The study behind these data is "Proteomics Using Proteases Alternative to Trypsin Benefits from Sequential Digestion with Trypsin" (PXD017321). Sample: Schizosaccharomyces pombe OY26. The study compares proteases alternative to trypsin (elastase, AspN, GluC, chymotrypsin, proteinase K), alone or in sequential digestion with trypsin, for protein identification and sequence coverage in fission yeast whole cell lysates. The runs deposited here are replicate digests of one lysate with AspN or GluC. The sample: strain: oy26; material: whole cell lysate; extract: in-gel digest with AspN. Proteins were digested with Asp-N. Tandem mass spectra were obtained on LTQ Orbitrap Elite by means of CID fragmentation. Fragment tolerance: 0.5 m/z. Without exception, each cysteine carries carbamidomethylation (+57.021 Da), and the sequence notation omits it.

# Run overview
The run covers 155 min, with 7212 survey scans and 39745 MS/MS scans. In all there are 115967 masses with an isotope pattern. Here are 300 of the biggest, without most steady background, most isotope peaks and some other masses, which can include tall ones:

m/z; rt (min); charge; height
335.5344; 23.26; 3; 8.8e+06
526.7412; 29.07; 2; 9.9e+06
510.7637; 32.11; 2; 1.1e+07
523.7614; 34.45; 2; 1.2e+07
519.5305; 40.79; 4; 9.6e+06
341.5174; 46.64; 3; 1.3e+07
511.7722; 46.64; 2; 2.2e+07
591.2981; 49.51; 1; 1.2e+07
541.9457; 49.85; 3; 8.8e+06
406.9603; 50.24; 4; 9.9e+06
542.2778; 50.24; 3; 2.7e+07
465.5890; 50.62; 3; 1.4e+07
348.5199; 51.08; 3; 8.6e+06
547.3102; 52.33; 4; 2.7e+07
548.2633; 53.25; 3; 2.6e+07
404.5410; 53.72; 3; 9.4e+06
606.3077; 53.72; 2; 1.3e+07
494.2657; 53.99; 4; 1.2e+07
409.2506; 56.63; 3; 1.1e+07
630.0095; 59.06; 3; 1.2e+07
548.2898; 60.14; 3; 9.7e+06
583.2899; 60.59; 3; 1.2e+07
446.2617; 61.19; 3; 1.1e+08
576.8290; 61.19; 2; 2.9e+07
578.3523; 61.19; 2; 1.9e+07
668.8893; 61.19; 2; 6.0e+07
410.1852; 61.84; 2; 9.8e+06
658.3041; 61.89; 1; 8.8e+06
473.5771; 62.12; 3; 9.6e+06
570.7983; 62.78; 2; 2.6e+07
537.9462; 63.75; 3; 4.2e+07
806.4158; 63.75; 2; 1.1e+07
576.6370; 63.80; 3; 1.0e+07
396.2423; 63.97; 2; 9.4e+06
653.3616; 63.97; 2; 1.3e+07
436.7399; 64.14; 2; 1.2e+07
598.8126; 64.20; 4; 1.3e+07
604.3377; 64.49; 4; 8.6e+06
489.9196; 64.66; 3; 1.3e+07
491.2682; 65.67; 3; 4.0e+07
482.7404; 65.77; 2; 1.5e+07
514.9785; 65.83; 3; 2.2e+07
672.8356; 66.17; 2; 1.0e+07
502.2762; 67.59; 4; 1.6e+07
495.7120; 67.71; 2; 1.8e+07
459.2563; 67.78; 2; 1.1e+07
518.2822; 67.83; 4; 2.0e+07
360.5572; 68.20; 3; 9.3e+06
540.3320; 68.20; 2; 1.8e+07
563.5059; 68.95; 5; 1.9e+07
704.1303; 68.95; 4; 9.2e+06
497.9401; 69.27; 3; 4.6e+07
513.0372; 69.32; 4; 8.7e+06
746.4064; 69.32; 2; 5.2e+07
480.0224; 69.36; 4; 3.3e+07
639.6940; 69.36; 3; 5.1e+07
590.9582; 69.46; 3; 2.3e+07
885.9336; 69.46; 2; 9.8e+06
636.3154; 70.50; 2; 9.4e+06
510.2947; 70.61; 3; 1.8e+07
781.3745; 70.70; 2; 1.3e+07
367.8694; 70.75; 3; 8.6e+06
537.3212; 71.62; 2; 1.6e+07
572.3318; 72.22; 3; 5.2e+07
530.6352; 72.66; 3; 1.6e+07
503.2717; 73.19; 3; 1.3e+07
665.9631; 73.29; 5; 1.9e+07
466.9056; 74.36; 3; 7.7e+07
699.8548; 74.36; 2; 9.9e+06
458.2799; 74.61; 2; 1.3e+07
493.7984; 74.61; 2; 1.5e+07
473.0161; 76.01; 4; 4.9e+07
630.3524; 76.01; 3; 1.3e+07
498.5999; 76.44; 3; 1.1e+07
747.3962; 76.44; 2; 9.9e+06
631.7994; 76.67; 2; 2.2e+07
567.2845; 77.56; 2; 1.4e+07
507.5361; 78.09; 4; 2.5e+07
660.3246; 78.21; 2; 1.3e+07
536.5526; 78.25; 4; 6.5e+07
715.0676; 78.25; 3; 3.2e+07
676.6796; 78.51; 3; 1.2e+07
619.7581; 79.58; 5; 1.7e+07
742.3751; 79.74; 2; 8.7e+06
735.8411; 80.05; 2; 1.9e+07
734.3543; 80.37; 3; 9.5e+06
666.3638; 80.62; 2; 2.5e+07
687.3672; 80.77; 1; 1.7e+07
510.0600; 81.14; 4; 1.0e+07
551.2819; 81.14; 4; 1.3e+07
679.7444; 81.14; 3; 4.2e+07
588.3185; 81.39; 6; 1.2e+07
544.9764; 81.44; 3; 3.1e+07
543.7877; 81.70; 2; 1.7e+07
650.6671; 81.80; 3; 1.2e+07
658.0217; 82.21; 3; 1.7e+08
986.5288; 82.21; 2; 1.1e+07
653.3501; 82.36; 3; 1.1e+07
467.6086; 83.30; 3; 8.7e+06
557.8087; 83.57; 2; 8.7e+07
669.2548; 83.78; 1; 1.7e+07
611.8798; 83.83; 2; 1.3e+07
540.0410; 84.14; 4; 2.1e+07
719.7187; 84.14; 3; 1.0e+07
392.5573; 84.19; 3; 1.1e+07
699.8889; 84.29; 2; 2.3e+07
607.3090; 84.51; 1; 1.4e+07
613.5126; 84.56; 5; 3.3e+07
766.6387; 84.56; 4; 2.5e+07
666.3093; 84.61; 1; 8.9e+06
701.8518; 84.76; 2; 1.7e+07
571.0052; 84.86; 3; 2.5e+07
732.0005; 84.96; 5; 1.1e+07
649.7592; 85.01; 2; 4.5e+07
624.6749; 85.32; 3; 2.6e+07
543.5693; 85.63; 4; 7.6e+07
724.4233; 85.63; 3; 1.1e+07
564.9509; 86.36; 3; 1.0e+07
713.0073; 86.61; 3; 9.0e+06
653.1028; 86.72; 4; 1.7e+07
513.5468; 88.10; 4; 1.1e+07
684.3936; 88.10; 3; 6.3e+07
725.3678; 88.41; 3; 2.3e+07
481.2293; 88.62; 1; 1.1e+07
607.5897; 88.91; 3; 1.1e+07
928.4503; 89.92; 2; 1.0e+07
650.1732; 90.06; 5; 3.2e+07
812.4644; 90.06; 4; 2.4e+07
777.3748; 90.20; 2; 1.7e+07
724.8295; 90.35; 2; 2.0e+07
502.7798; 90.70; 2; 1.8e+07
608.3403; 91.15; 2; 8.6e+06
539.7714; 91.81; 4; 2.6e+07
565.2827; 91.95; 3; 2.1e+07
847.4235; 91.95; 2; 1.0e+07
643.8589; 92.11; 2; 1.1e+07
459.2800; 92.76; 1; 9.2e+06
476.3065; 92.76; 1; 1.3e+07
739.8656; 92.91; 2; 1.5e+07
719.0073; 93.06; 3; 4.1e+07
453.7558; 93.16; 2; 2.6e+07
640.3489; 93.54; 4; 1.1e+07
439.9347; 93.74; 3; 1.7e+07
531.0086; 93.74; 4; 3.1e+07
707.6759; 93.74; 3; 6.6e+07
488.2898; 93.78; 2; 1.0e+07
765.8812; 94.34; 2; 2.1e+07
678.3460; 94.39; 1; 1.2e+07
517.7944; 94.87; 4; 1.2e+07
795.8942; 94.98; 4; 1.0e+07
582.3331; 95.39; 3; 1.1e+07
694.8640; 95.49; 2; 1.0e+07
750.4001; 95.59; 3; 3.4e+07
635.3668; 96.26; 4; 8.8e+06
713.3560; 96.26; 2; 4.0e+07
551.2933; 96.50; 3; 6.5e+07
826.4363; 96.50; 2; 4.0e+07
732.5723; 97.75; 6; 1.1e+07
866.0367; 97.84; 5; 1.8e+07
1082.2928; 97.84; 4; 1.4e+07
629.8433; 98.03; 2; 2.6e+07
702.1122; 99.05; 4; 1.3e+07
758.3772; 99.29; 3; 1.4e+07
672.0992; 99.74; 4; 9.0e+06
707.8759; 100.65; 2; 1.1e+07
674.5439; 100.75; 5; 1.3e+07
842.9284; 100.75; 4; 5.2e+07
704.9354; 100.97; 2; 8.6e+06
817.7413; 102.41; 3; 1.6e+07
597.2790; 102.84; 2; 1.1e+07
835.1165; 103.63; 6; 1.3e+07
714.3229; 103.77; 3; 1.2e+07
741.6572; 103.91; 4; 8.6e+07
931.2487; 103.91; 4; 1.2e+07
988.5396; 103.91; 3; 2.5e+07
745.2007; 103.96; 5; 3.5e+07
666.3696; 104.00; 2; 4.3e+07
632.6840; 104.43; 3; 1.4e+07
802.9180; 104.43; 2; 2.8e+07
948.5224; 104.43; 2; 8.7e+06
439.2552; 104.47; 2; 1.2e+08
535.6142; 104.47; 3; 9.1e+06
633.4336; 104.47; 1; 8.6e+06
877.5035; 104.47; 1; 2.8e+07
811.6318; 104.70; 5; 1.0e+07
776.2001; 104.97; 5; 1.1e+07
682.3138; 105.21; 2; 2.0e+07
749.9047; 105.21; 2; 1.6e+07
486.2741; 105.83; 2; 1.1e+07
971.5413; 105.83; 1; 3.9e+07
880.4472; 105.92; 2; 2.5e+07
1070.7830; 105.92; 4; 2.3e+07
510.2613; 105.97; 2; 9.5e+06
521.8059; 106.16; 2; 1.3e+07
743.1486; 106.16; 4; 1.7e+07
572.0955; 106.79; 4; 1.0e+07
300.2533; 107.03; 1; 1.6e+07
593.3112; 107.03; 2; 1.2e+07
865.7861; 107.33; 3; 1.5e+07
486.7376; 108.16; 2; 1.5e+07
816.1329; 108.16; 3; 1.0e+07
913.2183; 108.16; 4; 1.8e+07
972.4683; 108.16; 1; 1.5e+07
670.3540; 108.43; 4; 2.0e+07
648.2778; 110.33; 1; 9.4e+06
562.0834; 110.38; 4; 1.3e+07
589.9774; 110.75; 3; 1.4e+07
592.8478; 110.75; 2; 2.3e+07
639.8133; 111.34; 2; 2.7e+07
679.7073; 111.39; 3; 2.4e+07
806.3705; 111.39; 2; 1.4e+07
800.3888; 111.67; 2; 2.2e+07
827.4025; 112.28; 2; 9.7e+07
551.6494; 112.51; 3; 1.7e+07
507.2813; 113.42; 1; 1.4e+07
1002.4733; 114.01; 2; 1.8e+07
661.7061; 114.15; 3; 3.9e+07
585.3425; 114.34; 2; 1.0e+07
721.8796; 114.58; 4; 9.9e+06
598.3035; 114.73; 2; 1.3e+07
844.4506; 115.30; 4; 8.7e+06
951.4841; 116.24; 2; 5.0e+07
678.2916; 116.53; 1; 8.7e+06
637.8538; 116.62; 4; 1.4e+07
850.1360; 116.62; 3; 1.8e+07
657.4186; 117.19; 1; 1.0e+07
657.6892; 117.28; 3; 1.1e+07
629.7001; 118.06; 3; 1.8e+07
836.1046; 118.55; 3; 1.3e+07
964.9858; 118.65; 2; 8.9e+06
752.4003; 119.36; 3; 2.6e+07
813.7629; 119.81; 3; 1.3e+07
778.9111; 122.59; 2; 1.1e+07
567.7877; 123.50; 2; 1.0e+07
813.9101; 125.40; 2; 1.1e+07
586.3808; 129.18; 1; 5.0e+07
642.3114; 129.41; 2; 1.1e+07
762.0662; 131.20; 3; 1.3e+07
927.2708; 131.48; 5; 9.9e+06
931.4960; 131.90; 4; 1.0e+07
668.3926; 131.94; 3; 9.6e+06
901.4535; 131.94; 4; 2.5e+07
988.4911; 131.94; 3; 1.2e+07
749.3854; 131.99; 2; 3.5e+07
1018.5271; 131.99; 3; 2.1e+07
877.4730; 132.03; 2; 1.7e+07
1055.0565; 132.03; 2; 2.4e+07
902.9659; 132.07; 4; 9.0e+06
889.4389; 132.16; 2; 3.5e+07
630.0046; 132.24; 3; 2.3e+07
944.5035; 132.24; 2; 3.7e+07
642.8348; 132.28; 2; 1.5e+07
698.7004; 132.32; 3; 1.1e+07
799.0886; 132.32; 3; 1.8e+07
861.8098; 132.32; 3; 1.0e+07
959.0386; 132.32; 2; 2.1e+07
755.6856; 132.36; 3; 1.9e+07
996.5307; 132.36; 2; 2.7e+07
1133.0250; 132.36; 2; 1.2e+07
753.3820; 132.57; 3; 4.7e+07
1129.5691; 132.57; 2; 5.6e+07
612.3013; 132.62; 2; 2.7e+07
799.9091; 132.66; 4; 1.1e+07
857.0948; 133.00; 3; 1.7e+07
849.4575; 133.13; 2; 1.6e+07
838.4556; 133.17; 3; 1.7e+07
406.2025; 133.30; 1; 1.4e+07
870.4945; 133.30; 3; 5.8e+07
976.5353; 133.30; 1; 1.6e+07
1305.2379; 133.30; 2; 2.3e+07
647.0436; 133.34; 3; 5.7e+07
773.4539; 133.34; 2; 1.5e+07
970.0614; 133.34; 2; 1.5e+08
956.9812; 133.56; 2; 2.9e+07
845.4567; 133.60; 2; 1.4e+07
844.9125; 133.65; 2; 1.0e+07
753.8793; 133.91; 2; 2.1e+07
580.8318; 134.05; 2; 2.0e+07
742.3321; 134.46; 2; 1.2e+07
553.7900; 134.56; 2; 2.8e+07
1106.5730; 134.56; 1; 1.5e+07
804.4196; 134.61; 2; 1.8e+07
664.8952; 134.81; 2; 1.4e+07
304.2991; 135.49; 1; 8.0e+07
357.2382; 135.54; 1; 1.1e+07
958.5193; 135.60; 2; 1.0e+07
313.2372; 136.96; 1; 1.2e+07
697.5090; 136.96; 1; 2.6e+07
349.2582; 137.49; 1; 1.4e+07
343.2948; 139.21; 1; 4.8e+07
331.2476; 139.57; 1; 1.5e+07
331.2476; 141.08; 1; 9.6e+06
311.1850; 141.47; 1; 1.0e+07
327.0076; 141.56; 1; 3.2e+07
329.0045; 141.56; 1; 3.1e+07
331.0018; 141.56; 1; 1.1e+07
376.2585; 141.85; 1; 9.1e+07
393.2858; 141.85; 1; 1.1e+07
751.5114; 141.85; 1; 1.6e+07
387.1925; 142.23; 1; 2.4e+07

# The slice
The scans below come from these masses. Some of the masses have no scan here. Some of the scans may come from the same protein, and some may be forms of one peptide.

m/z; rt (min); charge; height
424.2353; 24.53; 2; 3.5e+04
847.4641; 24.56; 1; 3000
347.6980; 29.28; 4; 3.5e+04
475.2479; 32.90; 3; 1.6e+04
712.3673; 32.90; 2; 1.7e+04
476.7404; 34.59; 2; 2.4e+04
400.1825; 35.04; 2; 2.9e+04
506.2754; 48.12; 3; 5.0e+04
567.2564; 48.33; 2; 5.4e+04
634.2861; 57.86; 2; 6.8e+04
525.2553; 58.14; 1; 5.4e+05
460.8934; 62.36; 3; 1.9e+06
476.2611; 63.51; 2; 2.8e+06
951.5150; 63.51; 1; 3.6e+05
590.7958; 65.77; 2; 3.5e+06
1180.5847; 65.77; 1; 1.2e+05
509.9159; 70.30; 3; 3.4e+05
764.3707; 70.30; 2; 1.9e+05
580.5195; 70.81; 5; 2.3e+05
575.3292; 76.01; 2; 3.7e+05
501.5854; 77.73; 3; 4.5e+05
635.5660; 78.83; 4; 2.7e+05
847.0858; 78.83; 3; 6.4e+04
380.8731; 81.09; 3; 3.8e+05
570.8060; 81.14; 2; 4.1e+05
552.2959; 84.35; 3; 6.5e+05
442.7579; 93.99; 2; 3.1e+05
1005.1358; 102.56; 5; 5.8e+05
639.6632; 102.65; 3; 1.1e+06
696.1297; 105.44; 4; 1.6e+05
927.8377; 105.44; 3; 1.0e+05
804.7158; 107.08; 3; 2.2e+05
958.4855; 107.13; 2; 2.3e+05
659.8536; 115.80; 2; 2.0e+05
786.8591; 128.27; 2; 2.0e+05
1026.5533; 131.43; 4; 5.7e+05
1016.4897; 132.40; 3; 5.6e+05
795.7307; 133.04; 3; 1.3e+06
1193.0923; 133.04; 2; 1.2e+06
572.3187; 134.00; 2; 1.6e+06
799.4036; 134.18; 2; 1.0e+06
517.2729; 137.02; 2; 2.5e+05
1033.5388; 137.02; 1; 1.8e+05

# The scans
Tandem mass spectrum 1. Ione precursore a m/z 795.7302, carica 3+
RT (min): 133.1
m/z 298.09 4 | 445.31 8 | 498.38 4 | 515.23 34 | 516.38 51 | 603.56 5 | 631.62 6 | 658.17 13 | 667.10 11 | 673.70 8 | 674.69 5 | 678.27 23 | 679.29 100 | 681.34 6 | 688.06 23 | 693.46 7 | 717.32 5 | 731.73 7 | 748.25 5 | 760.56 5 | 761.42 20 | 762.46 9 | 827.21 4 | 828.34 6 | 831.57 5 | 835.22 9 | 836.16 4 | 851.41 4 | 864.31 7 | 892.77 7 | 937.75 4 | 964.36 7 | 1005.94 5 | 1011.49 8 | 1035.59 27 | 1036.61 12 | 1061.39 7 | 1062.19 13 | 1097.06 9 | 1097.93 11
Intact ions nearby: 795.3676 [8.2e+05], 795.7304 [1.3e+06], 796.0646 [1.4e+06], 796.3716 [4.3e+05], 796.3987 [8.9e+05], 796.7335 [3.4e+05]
Peaks accounted for:
ion	m/z
b11++	631.62
b12-H2O++ or b12-NH3++	679.29
b12++	688.06
y7	717.32
b13++	761.42
b14++	835.22
b7	851.41
y8	864.31
b8	964.36
y9	1011.49
b9	1035.59
b9 13C	1036.61
b19++	1097.06
Assignment: DVGFERFLAPEIFFNPEIASS
Estimated probability: 99%
Not ruled out: none

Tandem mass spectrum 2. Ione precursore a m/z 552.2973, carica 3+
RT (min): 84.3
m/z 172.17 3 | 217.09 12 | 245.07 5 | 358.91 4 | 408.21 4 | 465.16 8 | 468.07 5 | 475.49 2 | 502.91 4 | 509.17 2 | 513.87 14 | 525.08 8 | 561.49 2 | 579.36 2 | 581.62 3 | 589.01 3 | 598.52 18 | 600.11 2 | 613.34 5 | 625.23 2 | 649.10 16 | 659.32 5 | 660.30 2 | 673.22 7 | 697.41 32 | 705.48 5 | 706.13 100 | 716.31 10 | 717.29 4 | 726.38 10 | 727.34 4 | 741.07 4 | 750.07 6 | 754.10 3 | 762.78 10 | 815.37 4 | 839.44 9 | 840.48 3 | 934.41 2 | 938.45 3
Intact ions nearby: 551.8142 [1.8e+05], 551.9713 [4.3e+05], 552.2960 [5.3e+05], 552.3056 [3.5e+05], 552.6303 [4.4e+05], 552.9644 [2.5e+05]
Peaks accounted for:
ion	m/z
a2	217.09
b2	245.07
y8++	468.07
y9++	525.08
y10++	598.52
y11++	649.10
y12++	706.13
y13++	762.78
y8	934.41
Assignment: MINTFNPEVRLAIH
Estimated probability: 99%
Not ruled out: none

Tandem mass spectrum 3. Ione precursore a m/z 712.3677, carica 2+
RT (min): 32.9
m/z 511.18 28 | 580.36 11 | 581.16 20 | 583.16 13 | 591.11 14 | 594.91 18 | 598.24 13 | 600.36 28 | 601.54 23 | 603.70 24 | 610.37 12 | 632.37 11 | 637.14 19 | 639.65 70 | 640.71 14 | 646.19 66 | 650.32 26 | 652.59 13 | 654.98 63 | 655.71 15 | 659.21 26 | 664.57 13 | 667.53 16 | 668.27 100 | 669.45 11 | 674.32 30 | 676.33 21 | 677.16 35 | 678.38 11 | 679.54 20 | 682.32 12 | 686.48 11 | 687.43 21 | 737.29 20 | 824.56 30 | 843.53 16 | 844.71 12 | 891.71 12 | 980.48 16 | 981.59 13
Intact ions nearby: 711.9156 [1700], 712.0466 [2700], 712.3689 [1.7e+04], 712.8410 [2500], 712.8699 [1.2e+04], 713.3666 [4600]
Peaks accounted for:
ion	m/z
b5	581.16
y6	600.36
y12++	654.98
y7	687.43
b6	737.29
b7	824.56
y8	843.53
y9	980.48
y9 13C	981.59
Assignment: DQSLHRSPPSTKA
Estimated probability: 99%
Not ruled out: none

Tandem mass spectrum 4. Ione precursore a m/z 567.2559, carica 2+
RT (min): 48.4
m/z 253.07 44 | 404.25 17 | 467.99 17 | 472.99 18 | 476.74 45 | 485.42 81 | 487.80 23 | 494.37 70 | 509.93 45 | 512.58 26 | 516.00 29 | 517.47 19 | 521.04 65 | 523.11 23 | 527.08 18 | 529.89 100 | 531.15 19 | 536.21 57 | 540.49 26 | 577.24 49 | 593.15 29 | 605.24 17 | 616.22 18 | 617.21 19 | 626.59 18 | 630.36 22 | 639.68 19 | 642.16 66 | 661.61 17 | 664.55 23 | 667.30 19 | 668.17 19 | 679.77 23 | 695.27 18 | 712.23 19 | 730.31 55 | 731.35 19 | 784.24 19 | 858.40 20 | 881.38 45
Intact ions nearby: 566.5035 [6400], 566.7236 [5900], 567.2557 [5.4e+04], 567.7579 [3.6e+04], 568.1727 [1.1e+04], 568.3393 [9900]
Peaks accounted for:
ion	m/z
b2	253.07
y4	404.25
b8++	494.37
y9++	509.93
b9++	529.89
b5	617.21
b6-H2O	712.23
b6	730.31
b6 13C	731.35
b7	858.40
y8	881.38
Assignment: DHGCFLKEAG
Estimated probability: 99%
Not ruled out: none

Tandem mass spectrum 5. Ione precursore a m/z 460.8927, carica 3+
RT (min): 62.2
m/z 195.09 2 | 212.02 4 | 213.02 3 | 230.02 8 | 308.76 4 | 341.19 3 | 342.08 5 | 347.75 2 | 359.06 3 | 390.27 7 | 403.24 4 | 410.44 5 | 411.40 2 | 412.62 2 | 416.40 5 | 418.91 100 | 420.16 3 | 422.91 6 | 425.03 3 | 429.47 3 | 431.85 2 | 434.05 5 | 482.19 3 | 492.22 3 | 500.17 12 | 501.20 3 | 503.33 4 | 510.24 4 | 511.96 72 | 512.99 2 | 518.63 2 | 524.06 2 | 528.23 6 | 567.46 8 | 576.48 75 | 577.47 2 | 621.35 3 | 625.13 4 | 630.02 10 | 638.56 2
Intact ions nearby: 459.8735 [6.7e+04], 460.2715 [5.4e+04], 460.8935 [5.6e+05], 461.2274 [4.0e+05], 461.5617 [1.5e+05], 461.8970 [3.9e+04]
Peaks accounted for:
ion	m/z
b2	230.02
b3	359.06
y7++	418.91
y8++	511.96
y9++	576.48
Assignment: DNEWGYSRRVV
Estimated probability: 99%
Not ruled out: none

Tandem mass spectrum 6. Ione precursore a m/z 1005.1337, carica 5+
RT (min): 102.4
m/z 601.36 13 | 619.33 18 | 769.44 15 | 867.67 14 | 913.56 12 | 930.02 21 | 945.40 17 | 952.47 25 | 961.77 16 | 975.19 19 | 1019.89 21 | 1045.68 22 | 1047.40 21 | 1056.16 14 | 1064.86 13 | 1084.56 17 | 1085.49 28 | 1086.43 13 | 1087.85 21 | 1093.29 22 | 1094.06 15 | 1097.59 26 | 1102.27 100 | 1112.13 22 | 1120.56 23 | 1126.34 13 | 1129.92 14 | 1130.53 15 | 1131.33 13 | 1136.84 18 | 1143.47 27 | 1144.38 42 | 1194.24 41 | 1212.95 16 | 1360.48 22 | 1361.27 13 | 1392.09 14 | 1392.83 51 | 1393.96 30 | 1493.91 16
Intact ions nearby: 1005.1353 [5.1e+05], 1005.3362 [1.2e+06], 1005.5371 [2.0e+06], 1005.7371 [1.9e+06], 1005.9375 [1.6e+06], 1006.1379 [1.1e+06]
Peaks accounted for: nothing assigned
Assignment: unidentified

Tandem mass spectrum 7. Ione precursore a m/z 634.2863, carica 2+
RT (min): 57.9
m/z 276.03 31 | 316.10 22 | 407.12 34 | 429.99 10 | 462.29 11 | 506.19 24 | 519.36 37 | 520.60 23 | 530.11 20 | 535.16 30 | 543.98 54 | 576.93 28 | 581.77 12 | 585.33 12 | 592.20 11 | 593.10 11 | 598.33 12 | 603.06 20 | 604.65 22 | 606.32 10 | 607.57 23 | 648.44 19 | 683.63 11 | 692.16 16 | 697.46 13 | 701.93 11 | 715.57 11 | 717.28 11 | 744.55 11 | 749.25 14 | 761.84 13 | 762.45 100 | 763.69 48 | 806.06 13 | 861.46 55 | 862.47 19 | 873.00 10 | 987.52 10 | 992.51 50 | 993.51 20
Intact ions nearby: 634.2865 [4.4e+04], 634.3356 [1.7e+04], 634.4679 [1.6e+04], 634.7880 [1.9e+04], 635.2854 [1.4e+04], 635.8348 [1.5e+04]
Peaks accounted for:
ion	m/z
b2	276.03
b3	407.12
y4	462.29
b4	506.19
y5	519.36
y10++	576.93
a5	592.20
y6	648.44
b6	749.25
y7	762.45
y8	861.46
y8 13C	862.47
y9	992.51
y9 13C	993.51
Assignment: DCMVNEGTTIK
Estimated probability: 99%
Not ruled out: none

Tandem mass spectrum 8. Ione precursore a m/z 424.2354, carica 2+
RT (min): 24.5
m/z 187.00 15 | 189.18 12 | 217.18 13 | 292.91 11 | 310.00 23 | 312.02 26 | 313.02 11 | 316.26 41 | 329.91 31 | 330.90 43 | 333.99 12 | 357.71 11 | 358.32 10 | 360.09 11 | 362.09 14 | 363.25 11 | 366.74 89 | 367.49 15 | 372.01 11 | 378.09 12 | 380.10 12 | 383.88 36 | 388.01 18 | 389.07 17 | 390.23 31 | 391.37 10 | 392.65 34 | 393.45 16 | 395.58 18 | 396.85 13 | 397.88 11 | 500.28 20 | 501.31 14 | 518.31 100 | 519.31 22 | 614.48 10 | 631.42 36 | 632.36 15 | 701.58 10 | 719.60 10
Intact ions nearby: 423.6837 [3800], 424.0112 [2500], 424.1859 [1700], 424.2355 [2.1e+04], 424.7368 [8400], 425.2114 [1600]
Peaks accounted for:
ion	m/z
a2	189.18
b2	217.18
y5++	316.26
y6++	366.74
y3	390.23
y3 13C	391.37
y4-H2O	500.28
y4	518.31
y4 13C	519.31
y5	631.42
y5 13C	632.36
Assignment: DTIQRSK
Estimated probability: 99%
Not ruled out: none

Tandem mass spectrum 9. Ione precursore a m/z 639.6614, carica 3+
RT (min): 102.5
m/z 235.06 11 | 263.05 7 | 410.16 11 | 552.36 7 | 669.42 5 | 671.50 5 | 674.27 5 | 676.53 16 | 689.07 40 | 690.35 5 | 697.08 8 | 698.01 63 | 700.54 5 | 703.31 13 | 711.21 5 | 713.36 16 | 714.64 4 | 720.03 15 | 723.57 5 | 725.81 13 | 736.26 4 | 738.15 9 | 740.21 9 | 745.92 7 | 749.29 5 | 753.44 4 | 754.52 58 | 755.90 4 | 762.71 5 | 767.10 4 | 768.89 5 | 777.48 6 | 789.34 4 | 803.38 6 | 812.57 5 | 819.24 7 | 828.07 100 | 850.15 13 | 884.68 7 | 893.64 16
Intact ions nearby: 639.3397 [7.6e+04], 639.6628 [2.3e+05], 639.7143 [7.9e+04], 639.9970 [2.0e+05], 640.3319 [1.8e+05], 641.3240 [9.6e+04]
Peaks accounted for:
ion	m/z
a2	235.06
b2	263.05
b3	410.16
y13++	669.42
y14-H2O++	689.07
y14++	698.01
b14++	740.21
y15++	754.52
y16++	828.07
b16++	850.15
b17++	893.64
Assignment: DFFIGNDALKKASAGYSL
Estimated probability: 90%
Not ruled out: none

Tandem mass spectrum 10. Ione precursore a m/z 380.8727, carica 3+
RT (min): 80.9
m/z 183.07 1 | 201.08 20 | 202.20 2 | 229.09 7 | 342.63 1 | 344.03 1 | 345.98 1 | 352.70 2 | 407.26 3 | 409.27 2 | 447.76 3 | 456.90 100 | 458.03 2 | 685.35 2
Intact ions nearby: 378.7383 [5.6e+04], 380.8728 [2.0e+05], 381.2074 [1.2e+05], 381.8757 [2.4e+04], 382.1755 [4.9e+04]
Peaks accounted for:
ion	m/z
a2	201.08
b2	229.09
y6++	407.26
y7-H2O++	447.76
y7++	456.90
y5	685.35
Assignment: DIVKEFSRF
Estimated probability: 99%
Not ruled out: none

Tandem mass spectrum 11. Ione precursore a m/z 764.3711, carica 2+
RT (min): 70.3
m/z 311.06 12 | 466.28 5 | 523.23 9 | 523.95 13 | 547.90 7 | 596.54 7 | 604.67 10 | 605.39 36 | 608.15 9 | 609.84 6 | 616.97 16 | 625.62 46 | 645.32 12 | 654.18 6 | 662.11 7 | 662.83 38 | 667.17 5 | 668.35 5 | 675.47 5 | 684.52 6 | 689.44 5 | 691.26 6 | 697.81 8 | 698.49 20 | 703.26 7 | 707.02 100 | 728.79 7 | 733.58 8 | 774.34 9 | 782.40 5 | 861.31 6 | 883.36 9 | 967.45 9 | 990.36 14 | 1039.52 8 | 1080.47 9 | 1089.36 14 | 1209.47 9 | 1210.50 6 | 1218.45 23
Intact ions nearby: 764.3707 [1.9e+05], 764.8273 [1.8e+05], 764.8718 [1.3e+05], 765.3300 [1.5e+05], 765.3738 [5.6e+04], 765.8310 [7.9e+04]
Peaks accounted for:
ion	m/z
b10++	605.39
y10++	625.62
b5	645.32
y5	689.44
y11-H2O++	697.81
y11++	707.02
b6	782.40
y7	883.36
b8	967.45
y8	1039.52
b9	1080.47
b10	1209.47
b10 13C	1210.50
Assignment: DYPIRHGQIENW
Estimated probability: 99%
Not ruled out: none

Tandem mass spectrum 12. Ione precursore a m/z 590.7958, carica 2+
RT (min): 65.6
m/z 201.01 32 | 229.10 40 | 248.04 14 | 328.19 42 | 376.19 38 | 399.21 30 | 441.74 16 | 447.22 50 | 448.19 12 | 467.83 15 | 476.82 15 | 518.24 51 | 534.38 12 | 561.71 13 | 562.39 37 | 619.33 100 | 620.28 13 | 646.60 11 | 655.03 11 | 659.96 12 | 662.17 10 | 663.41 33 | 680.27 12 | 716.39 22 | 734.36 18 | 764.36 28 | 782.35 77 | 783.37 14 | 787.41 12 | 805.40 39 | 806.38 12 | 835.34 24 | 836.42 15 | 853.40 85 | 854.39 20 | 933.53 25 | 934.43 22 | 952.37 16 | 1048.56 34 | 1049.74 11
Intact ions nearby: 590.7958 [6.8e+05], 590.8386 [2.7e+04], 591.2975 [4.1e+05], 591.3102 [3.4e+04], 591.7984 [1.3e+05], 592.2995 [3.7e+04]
Peaks accounted for:
ion	m/z
a2	201.01
b2	229.10
y2	248.04
b3	328.19
y3	376.19
b4	399.21
y4	447.22
y4 13C	448.19
y9++	476.82
y5	518.24
b5	562.39
y6	619.33
y6 13C	620.28
b6	663.41
b7-H2O	716.39
b7	734.36
y7-H2O	764.36
y7	782.35
y7 13C	783.37
b8-H2O	787.41
b8	805.40
b8 13C	806.38
y8-H2O	835.34
y8	853.40
y8 13C	854.39
b9	933.53
y9	952.37
b10	1048.56
b10 13C	1049.74
Assignment: DLVAYTAAKDN
Estimated probability: 99%
Not ruled out: none

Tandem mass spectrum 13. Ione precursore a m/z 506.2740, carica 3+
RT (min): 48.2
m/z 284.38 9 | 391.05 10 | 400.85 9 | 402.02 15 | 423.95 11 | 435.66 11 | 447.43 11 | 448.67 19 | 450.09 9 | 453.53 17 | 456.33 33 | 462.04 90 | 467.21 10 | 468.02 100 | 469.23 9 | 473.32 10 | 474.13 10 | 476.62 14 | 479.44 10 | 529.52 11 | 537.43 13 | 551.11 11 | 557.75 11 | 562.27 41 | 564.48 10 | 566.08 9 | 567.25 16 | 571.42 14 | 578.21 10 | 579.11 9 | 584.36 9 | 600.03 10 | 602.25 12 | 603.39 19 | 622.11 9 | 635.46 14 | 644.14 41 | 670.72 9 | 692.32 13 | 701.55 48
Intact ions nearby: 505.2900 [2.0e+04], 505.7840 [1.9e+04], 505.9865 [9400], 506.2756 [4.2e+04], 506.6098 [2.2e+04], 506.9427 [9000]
Peaks accounted for:
ion	m/z
b7++	402.02
y13+++ or b13+++	468.02
y5	473.32
y6	602.25
y13++ or b13++	701.55
Assignment: DGPRKFTIEKAGTP
Estimated probability: 70%
Not ruled out: something else, probability 30%

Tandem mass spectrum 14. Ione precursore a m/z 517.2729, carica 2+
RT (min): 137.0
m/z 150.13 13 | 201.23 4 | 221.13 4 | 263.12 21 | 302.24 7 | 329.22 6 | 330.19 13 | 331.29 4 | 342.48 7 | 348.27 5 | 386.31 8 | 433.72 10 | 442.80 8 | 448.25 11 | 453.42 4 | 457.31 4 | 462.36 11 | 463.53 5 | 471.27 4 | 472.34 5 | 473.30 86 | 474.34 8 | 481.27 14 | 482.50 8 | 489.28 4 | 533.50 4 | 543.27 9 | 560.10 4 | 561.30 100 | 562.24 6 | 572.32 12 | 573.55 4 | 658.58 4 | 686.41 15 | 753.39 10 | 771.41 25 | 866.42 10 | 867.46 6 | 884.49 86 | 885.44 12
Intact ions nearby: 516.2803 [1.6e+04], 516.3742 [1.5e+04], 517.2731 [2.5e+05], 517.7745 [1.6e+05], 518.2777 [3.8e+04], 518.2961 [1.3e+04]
Peaks accounted for:
ion	m/z
y1	150.13
b2	201.23
y2	263.12
b3-H2O	330.19
b3	348.27
b4	462.36
y4	473.30
y4 13C	474.34
b5-H2O	543.27
b5	561.30
b5 13C	562.24
y5	572.32
y6	686.41
b7-H2O	753.39
b7	771.41
b8-H2O	866.42
b8	884.49
b8 13C	885.44
Assignment: [Acetyl]-ASFNVPIIM
Estimated probability: 99%
Not ruled out: none

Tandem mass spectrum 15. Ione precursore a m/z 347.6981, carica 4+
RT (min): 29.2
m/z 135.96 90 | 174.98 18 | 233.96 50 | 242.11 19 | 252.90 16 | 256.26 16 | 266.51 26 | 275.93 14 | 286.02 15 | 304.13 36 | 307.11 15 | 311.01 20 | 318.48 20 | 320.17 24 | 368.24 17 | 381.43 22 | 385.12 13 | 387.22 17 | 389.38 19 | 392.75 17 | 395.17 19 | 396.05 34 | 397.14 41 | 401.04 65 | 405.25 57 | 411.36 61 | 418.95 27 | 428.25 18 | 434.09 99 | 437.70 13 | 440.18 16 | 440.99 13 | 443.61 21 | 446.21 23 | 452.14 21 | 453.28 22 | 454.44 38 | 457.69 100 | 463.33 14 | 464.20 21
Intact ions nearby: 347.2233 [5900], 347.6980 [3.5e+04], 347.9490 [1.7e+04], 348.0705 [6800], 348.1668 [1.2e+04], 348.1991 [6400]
Peaks accounted for: nothing assigned
Assignment: no peptide assigned

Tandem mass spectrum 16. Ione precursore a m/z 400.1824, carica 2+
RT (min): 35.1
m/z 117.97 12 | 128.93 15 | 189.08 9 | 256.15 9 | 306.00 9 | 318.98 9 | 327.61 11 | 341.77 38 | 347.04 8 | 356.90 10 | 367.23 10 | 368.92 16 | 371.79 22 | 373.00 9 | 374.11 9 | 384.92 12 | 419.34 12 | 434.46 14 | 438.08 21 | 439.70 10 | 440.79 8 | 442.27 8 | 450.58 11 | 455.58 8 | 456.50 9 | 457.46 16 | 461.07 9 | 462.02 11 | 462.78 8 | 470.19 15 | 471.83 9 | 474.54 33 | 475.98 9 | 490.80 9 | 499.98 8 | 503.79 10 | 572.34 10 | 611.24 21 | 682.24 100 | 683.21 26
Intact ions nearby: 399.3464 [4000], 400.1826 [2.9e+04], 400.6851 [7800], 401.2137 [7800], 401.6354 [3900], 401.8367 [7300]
Peaks accounted for:
ion	m/z
y1	117.97
y2	189.08
b7++	341.77
b6	611.24
b7	682.24
b7 13C	683.21
Assignment: DGHTEAAV
Estimated probability: 45%
Not ruled out: something else, probability 55%

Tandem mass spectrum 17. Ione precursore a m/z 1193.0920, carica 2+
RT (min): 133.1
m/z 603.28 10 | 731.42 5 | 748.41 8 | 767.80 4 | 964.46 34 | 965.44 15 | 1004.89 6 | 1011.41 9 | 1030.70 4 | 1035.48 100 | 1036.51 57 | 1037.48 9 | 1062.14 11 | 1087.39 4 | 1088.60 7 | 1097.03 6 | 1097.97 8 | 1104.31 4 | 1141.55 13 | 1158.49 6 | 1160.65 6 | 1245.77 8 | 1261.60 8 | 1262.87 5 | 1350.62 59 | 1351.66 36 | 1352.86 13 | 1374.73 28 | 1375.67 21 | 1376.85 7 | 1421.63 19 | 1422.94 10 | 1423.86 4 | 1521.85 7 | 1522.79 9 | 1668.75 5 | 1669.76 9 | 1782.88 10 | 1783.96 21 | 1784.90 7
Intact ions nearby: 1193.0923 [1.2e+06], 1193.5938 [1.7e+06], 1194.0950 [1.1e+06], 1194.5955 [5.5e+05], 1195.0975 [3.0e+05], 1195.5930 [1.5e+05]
Same neutral mass as scan 1, at another charge and at about the same time. Recurring here: that scan's b8, b9, b19++ and y9.
Peaks accounted for:
ion	m/z
y6	603.28
b8	964.46
b8 13C	965.44
b17++	1004.89
y9	1011.41
b9	1035.48
b9 13C	1036.51
b19++	1097.03
b11	1261.60
y12	1350.62
y12 13C	1351.66
b12	1374.73
b12 13C	1375.67
y13	1421.63
b13	1521.85
b13 13C	1522.79
b14	1668.75
b15	1782.88
Assignment: DVGFERFLAPEIFFNPEIASS
Estimated probability: 90%
Not ruled out: none

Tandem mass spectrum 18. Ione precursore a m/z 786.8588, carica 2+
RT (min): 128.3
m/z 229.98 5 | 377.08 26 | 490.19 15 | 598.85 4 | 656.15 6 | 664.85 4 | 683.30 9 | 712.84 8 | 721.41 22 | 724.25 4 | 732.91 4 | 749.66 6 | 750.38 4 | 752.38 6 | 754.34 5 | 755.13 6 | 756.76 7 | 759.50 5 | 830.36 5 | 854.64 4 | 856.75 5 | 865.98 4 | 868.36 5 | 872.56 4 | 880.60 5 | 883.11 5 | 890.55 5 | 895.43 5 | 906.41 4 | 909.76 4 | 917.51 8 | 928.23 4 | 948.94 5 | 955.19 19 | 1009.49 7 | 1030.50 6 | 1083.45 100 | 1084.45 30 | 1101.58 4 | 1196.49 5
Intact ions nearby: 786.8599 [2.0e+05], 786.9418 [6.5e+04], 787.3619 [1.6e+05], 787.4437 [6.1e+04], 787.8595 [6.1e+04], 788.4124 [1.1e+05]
Peaks accounted for:
ion	m/z
b2	229.98
b3	377.08
b4	490.19
y11++	598.85
y7	752.38
y10	1083.45
y10 13C	1084.45
y11	1196.49
Assignment: DNFIPSFFSFGTHG
Estimated probability: 90%
Not ruled out: none

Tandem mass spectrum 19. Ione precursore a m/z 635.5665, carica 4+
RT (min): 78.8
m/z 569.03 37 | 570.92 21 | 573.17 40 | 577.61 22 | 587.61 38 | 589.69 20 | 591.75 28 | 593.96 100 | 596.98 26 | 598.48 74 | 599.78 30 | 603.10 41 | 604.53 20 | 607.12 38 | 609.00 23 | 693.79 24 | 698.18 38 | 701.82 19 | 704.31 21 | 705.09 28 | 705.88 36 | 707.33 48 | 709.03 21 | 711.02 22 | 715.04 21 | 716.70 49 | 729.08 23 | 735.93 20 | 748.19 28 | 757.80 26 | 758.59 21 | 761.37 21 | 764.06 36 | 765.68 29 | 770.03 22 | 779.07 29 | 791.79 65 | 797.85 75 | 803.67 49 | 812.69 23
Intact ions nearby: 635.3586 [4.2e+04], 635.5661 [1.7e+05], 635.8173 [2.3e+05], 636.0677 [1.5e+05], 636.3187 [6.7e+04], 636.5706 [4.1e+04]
Peaks accounted for:
ion	m/z
b11++	704.31
y14++ or b12++	748.19
Assignment: DREPDRYLKYASESITGHSTTI
Estimated probability: 90%
Not ruled out: none

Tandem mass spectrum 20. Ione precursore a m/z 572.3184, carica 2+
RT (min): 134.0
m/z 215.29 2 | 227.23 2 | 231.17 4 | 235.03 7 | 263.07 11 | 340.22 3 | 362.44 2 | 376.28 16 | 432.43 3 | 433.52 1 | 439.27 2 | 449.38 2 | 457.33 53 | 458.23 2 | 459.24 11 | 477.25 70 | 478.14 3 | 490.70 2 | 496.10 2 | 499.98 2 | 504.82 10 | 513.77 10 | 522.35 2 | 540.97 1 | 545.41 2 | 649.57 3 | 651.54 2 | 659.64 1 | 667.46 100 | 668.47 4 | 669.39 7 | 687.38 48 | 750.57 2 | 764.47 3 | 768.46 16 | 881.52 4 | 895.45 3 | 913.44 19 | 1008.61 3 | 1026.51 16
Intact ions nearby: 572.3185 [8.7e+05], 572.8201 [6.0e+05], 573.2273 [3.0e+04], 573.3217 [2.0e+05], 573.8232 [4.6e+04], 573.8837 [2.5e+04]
Peaks accounted for:
ion	m/z
y2	231.17
a2	235.03
b2	263.07
b3	376.28
a4	449.38
y4	457.33
y4 13C	458.23
b4-H2O	459.24
b4	477.25
b4 13C	478.14
y6	667.46
y6 13C	668.47
b6-H2O	669.39
b6	687.38
y7	768.46
y8	881.52
b8-H2O	895.45
b8	913.44
b9-H2O	1008.61
b9	1026.51
Assignment: DFLTPLPELV
Estimated probability: 99%
Not ruled out: none

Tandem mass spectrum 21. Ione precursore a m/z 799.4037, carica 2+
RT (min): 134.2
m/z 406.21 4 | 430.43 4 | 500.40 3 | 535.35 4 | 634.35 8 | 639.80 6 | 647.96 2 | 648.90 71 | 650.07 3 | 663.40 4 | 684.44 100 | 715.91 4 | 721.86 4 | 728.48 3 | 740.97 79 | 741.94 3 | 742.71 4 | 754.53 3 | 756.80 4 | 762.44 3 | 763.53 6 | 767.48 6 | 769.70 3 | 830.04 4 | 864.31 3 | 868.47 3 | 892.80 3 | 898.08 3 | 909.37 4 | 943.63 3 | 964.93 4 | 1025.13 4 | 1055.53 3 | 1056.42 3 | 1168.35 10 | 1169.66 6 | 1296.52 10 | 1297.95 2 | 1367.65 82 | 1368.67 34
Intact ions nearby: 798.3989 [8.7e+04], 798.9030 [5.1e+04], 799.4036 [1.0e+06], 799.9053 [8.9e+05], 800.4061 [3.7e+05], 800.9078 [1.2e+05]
Peaks accounted for:
ion	m/z
b3	406.21
y4	430.43
b4	535.35
b5	634.35
b10++	648.90
b11++	684.44
b12++	740.97
b8	1055.53
b9	1168.35
b10	1296.52
b11	1367.65
b11 13C	1368.67
Assignment: [Acetyl]-SFEEVYEELKALV
Estimated probability: 99%
Not ruled out: none

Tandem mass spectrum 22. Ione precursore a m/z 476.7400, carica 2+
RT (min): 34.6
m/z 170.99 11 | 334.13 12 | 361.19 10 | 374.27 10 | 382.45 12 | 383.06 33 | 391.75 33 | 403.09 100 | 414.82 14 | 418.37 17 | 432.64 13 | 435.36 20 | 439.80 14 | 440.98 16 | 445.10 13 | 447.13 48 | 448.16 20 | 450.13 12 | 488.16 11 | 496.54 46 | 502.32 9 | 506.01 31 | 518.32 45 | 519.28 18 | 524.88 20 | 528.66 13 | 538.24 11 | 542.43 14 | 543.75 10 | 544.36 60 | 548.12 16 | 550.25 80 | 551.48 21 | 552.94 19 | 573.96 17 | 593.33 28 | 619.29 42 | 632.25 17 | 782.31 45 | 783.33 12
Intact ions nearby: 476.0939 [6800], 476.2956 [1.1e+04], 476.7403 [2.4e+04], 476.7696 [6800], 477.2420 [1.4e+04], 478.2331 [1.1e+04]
Compared with scan 12, the neutral mass is about 228.11 Da lighter. Recurring here: that scan's y4, y5, y6 and y7. Shifted by that mass: that scan's b4 to 170.99 (b2 here), b5 to 334.13 (b3 here), b6 to 435.36 (b4 here), b7 to 506.01 (b5 here).
Peaks accounted for:
ion	m/z
b2	170.99
b3	334.13
y7++	391.75
b4	435.36
y4	447.13
y4 13C	448.16
b5-H2O	488.16
b5	506.01
y5	518.32
y5 13C	519.28
y6	619.29
y7	782.31
y7 13C	783.33
Assignment: VAYTAAKDN
Estimated probability: 99%
Not ruled out: none

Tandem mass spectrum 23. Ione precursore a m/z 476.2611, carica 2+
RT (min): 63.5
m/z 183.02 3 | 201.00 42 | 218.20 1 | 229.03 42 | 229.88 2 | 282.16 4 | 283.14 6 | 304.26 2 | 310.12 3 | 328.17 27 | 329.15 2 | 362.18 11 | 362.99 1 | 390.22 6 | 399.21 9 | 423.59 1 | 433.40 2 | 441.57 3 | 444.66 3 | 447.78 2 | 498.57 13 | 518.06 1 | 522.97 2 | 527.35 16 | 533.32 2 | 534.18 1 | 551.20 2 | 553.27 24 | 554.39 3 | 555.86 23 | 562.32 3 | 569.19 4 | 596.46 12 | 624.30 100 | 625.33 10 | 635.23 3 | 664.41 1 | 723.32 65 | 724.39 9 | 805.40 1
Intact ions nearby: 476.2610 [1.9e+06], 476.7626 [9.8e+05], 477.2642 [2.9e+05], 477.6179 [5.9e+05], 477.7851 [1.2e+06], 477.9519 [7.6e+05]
Relative to scan 12, this peptide measures about 229.07 Da lighter. Recurring here: that scan's b2, b3, b4, b5 and b8. Moved by the same mass, divided by the ion's charge: that scan's y6 to 390.22 (y4 here), y7 to 553.27 (y5 here), y8 to 624.30 (y6 here), y9 to 723.32 (y7 here), y9++ to 362.18 (y7++ here).
Peaks accounted for:
ion	m/z
a2	201.00
b2	229.03
b3-H2O	310.12
b3	328.17
y7++	362.18
y4	390.22
b4	399.21
y5	553.27
y5 13C	554.39
b5	562.32
y6	624.30
y6 13C	625.33
a6	635.23
y7	723.32
y7 13C	724.39
b8	805.40
Assignment: DLVAYTAAK
Estimated probability: 99%
Not ruled out: none

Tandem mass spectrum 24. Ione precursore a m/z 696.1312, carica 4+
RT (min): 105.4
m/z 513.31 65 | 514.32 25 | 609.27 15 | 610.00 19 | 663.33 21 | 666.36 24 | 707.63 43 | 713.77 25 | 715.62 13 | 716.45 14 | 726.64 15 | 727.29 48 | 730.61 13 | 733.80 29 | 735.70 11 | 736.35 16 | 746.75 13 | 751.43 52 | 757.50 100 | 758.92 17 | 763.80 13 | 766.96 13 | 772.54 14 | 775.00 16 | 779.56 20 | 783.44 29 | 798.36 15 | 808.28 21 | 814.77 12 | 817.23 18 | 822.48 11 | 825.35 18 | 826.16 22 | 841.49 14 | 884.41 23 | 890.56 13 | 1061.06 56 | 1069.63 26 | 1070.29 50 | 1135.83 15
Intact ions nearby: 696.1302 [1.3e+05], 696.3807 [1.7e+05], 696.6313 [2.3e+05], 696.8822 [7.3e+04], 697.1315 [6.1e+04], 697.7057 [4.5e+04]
Peaks accounted for:
ion	m/z
y5	513.31
y5 13C	514.32
y13++	666.36
y14++	715.62
b14++	726.64
b7	736.35
b22+++	757.50
y16++	825.35
b21++	1069.63
Assignment: DGVTHIIPVAEGYVIGSSIKTMPLAGR
Estimated probability: 90%
Not ruled out: none

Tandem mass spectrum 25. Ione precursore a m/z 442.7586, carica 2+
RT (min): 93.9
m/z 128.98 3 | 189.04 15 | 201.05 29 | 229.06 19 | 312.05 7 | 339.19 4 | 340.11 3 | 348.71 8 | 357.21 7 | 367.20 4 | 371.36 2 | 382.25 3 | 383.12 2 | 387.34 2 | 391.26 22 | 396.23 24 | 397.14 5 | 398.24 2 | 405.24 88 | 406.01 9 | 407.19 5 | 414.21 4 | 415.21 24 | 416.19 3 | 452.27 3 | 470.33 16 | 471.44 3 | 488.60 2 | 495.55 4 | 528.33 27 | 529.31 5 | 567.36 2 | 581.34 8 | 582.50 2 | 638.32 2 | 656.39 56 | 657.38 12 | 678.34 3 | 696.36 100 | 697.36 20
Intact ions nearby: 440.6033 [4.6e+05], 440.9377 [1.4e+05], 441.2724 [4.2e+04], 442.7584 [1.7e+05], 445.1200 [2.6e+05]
Peaks accounted for:
ion	m/z
y2	189.04
a2	201.05
b2	229.06
b3-H2O	339.19
b6++	348.71
b3	357.21
b7++	405.24
y4	415.21
y4 13C	416.19
b4-H2O	452.27
b4	470.33
b4 13C	471.44
y5	528.33
y5 13C	529.31
b5	567.36
y6-H2O	638.32
y6	656.39
y6 13C	657.38
b6-H2O	678.34
b6	696.36
b6 13C	697.36
Assignment: DLKLPELG
Estimated probability: 98%
Not ruled out: none

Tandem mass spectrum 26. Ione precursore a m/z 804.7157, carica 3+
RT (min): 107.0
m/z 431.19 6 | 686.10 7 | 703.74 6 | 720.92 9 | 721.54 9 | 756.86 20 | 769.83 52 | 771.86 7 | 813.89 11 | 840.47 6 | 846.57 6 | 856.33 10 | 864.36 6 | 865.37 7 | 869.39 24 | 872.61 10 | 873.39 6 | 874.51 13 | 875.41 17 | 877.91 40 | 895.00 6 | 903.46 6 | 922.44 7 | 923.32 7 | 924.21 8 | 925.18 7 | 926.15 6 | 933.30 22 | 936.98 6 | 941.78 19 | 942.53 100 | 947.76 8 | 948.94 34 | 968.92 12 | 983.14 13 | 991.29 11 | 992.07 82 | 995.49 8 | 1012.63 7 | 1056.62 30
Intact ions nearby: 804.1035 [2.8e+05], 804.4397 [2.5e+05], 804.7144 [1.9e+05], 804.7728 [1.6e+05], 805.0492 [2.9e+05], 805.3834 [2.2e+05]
Peaks accounted for:
ion	m/z
b4	431.19
y12++	720.92
y13++	756.86
y14++	813.89
b15-H2O++	846.57
y15++	877.91
y16++	941.78
y17++	991.29
y8	995.49
Assignment: DGEEVEQNAANLFYESLKERA
Estimated probability: 90%
Not ruled out: none

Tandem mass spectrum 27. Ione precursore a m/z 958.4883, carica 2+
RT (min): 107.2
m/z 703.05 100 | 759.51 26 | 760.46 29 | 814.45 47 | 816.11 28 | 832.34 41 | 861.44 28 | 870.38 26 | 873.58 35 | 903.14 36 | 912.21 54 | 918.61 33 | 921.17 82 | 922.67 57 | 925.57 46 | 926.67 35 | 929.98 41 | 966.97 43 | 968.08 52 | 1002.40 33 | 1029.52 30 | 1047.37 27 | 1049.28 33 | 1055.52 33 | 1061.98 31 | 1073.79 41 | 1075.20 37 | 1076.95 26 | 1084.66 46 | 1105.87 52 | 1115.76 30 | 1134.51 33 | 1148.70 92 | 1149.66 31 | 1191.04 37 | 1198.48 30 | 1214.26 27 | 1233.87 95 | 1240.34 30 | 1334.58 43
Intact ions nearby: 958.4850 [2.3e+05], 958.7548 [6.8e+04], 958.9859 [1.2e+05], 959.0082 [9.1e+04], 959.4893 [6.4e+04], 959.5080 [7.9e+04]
Peaks accounted for:
ion	m/z
b7	832.34
b15++	870.38
b9-H2O	1029.52
b9	1047.37
y10	1084.66
b10	1134.51
b12	1334.58
Assignment: DLKFSQIQSSTVYELTG
Estimated probability: 90%
Not ruled out: none

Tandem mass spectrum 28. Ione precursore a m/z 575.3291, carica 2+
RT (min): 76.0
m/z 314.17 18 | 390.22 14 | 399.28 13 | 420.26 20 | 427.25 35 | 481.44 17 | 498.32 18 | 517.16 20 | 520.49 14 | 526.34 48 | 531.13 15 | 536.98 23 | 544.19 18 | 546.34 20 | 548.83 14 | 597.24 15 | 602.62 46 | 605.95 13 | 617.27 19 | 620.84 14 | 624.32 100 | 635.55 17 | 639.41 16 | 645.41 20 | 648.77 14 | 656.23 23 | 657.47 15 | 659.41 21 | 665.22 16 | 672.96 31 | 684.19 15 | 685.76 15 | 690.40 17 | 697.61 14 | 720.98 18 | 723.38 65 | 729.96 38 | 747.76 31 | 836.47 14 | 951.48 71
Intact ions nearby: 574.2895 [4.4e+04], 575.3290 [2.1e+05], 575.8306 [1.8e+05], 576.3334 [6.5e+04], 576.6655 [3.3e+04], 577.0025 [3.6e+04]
Relative to scan 23, the neutral mass is about 198.14 Da heavier. Recurring here: scan 23's y4, y6 and y7. Moved by the same mass: scan 23's b2 to 427.25 (b4 here), b3 to 526.34 (b5 here), b4 to 597.24 (b6 here).
Peaks accounted for:
ion	m/z
b3	314.17
y4	390.22
a4	399.28
b4	427.25
a5	498.32
b5	526.34
b6	597.24
y6	624.32
y7	723.38
y8	836.47
y9	951.48
Assignment: VVDLVAYTAAK
Estimated probability: 99%
Not ruled out: none

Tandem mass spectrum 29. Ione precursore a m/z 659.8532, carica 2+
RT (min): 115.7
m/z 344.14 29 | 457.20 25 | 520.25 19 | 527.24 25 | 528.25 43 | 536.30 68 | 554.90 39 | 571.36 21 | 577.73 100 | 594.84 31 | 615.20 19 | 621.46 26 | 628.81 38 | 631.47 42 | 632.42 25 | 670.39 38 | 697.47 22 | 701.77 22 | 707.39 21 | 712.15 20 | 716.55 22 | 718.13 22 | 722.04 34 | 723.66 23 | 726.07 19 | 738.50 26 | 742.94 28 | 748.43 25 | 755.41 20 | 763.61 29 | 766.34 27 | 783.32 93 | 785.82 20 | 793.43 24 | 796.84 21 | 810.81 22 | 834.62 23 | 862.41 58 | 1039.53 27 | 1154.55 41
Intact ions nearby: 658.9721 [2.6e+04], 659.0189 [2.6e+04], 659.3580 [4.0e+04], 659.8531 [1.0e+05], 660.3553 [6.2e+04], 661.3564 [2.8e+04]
Peaks accounted for:
ion	m/z
b3	344.14
b4	457.20
b9++	520.25
y4	536.30
b5	571.36
b6	670.39
y6	748.43
a7	755.41
b7-NH3	766.34
b7	783.32
y7	862.41
b9	1039.53
Assignment: DDLINVIKQNF
Estimated probability: 99%
Not ruled out: none

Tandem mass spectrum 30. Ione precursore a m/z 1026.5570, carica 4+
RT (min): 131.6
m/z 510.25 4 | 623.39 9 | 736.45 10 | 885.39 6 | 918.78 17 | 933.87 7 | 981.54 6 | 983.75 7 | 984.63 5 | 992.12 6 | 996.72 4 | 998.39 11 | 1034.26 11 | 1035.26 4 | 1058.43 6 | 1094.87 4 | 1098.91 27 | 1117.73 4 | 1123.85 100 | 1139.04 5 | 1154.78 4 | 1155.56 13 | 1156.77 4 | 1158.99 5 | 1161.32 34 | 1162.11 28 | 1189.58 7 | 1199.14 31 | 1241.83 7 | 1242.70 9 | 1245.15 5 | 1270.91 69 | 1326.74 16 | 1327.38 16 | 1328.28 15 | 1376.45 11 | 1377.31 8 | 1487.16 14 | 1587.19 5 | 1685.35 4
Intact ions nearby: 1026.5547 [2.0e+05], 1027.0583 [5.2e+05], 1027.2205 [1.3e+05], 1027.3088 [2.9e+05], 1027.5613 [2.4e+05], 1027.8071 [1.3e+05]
Against scan 24, the neutral mass is about 1321.70 Da heavier. Shared peaks include that scan's b7. Moved by the same mass, divided by the ion's charge: that scan's y13++ to 1326.74 (y24++ here), y14++ to 1376.45 (y25++ here).
Peaks accounted for:
ion	m/z
b5	510.25
b6	623.39
b7	736.45
y17++	983.75
y18++ or y28+++	1034.26
y20++	1154.78
y32+++	1161.32
b12	1189.58
y33+++	1199.14
y22++	1241.83
y24++	1326.74
y25++	1376.45
Assignment: DGVTHIIPVAEGYVIGSSIKTMPLAGRDVTYFVQSLLR
Estimated probability: 90%
Not ruled out: none

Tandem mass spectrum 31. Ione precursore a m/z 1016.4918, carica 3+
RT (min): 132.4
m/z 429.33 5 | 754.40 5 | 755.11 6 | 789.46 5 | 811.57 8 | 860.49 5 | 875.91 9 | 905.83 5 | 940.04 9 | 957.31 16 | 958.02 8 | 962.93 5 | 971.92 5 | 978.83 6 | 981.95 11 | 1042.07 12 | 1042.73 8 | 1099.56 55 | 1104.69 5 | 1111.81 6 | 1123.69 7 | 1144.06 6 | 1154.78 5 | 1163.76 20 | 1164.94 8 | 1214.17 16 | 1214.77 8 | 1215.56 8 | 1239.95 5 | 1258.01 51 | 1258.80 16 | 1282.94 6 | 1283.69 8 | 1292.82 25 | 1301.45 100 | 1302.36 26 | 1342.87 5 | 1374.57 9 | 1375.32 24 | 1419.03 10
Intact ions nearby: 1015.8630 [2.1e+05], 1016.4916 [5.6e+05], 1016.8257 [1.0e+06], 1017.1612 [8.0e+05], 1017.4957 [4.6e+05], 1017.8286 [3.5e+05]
Peaks accounted for:
ion	m/z
y14++	754.40
y7	789.46
y8	860.49
y16++	875.91
b17-H2O++ or y26-H2O+++	940.04
y17++	957.31
y19++	1042.07
y20++	1099.56
y21-H2O++	1154.78
y21++	1163.76
y22++	1214.17
y23++	1258.01
y24++	1301.45
y25++	1374.57
Assignment: DPSFSSTENGIYELLSRGYAAIEAATER
Estimated probability: 90%
Not ruled out: none

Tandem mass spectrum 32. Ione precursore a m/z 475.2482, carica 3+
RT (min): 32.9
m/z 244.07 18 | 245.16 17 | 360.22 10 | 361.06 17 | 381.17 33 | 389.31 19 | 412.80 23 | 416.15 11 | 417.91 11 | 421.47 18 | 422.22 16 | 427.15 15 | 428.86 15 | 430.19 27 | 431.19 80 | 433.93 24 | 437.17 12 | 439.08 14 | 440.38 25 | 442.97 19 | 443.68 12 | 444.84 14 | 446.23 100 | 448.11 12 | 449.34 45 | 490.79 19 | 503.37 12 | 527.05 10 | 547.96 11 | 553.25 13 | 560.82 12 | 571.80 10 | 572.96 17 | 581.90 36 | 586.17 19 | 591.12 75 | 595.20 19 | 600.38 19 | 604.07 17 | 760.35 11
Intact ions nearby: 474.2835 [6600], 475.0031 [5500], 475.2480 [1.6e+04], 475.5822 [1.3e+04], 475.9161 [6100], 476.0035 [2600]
Peaks accounted for:
ion	m/z
b2	244.07
b7++	412.80
y8++	422.22
b4-NH3	427.15
y9++	490.79
y5	503.37
b10++ or a5	553.25
y11++	591.12
y6	600.38
b11++	604.07
Assignment: DQSLHRSPPSTKA
Estimated probability: 99%
Not ruled out: none

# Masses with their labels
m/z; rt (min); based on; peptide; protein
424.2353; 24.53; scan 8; DTIQRSK; SPAC890.06
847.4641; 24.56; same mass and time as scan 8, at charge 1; DTIQRSK; SPAC890.06
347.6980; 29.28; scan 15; unknown; -
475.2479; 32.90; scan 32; DQSLHRSPPSTKA; cgs1
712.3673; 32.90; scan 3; DQSLHRSPPSTKA; cgs1
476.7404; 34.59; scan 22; VAYTAAKDN; tdh1
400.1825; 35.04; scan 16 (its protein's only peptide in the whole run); DGHTEAAV (only a guess); SPBC23E6.06c, if the peptide is right (rests on one peptide)
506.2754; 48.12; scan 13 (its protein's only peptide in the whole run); DGPRKFTIEKAGTP (uncertain); pub3, if the peptide is right (rests on one peptide)
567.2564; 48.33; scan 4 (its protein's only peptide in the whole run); DHGCFLKEAG; SPBC947.15c (rests on one peptide)
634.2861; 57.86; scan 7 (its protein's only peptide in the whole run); DCMVNEGTTIK; tif223 (rests on one peptide)
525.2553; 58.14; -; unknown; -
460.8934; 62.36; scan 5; DNEWGYSRRVV; tdh1
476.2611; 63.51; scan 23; DLVAYTAAK; tdh1
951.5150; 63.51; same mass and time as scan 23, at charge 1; DLVAYTAAK; tdh1
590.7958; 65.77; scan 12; DLVAYTAAKDN; tdh1
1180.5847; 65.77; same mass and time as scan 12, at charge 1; DLVAYTAAKDN; tdh1
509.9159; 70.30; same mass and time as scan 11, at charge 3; DYPIRHGQIENW; act2
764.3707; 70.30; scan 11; DYPIRHGQIENW; act2
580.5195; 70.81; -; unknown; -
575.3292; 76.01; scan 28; VVDLVAYTAAK; tdh1
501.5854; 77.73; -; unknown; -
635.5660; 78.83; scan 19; DREPDRYLKYASESITGHSTTI; act2
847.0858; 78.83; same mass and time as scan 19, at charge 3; DREPDRYLKYASESITGHSTTI; act2
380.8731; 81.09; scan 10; DIVKEFSRF; act2
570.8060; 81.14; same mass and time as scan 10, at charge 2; DIVKEFSRF; act2
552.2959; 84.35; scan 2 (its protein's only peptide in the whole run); MINTFNPEVRLAIH; trp4 (rests on one peptide)
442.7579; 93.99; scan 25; DLKLPELG; SPAC890.06
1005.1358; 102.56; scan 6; unknown; -
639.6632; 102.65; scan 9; DFFIGNDALKKASAGYSL; act2
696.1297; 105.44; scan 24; DGVTHIIPVAEGYVIGSSIKTMPLAGR; act2
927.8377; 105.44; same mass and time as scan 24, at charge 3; DGVTHIIPVAEGYVIGSSIKTMPLAGR; act2
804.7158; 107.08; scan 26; DGEEVEQNAANLFYESLKERA; pob3
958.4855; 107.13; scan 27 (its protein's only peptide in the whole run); DLKFSQIQSSTVYELTG; SPCC553.06 (rests on one peptide)
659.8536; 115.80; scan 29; DDLINVIKQNF; pob3
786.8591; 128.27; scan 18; DNFIPSFFSFGTHG; SPAC890.06
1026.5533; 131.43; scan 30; DGVTHIIPVAEGYVIGSSIKTMPLAGRDVTYFVQSLLR; act2
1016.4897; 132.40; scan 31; DPSFSSTENGIYELLSRGYAAIEAATER; SPAC890.06
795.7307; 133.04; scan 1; DVGFERFLAPEIFFNPEIASS; act2
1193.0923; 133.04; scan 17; DVGFERFLAPEIFFNPEIASS; act2
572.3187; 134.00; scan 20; DFLTPLPELV; act2
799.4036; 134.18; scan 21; [Acetyl]-SFEEVYEELKALV; cgs1
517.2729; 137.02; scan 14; [Acetyl]-ASFNVPIIM; act2
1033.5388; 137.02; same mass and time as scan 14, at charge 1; [Acetyl]-ASFNVPIIM; act2

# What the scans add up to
- Scans 1, 9, 10, 11, 14, 17, 19, 20, 24 and 30: 9 peptides of Actin-related protein 3 (act2, P32390). These scans cover residues 2-10, 73-102, 188-225 and 250-311 of its 427 residues.
- Scans 3, 21 and 32: 2 peptides of cAMP-dependent protein kinase regulatory subunit (cgs1, P36600). These scans cover residues 2-14 and 400-412 of its 412 residues.
- Scans 5, 12, 22, 23 and 28: 5 peptides of Glyceraldehyde-3-phosphate dehydrogenase 1 (tdh1, P78958). These scans cover residues 315-336 of its 336 residues.
- Scans 8, 18, 25 and 31: 4 peptides of Probable nucleoporin C890.06 (SPAC890.06, Q9URX8). These scans cover residues 5-40, 232-245 and 947-953 of its 1315 residues.
- Scans 26 and 29: 2 peptides of FACT complex subunit pob3 (pob3, O94529). These scans cover residues 82-92 and 184-204 of its 512 residues.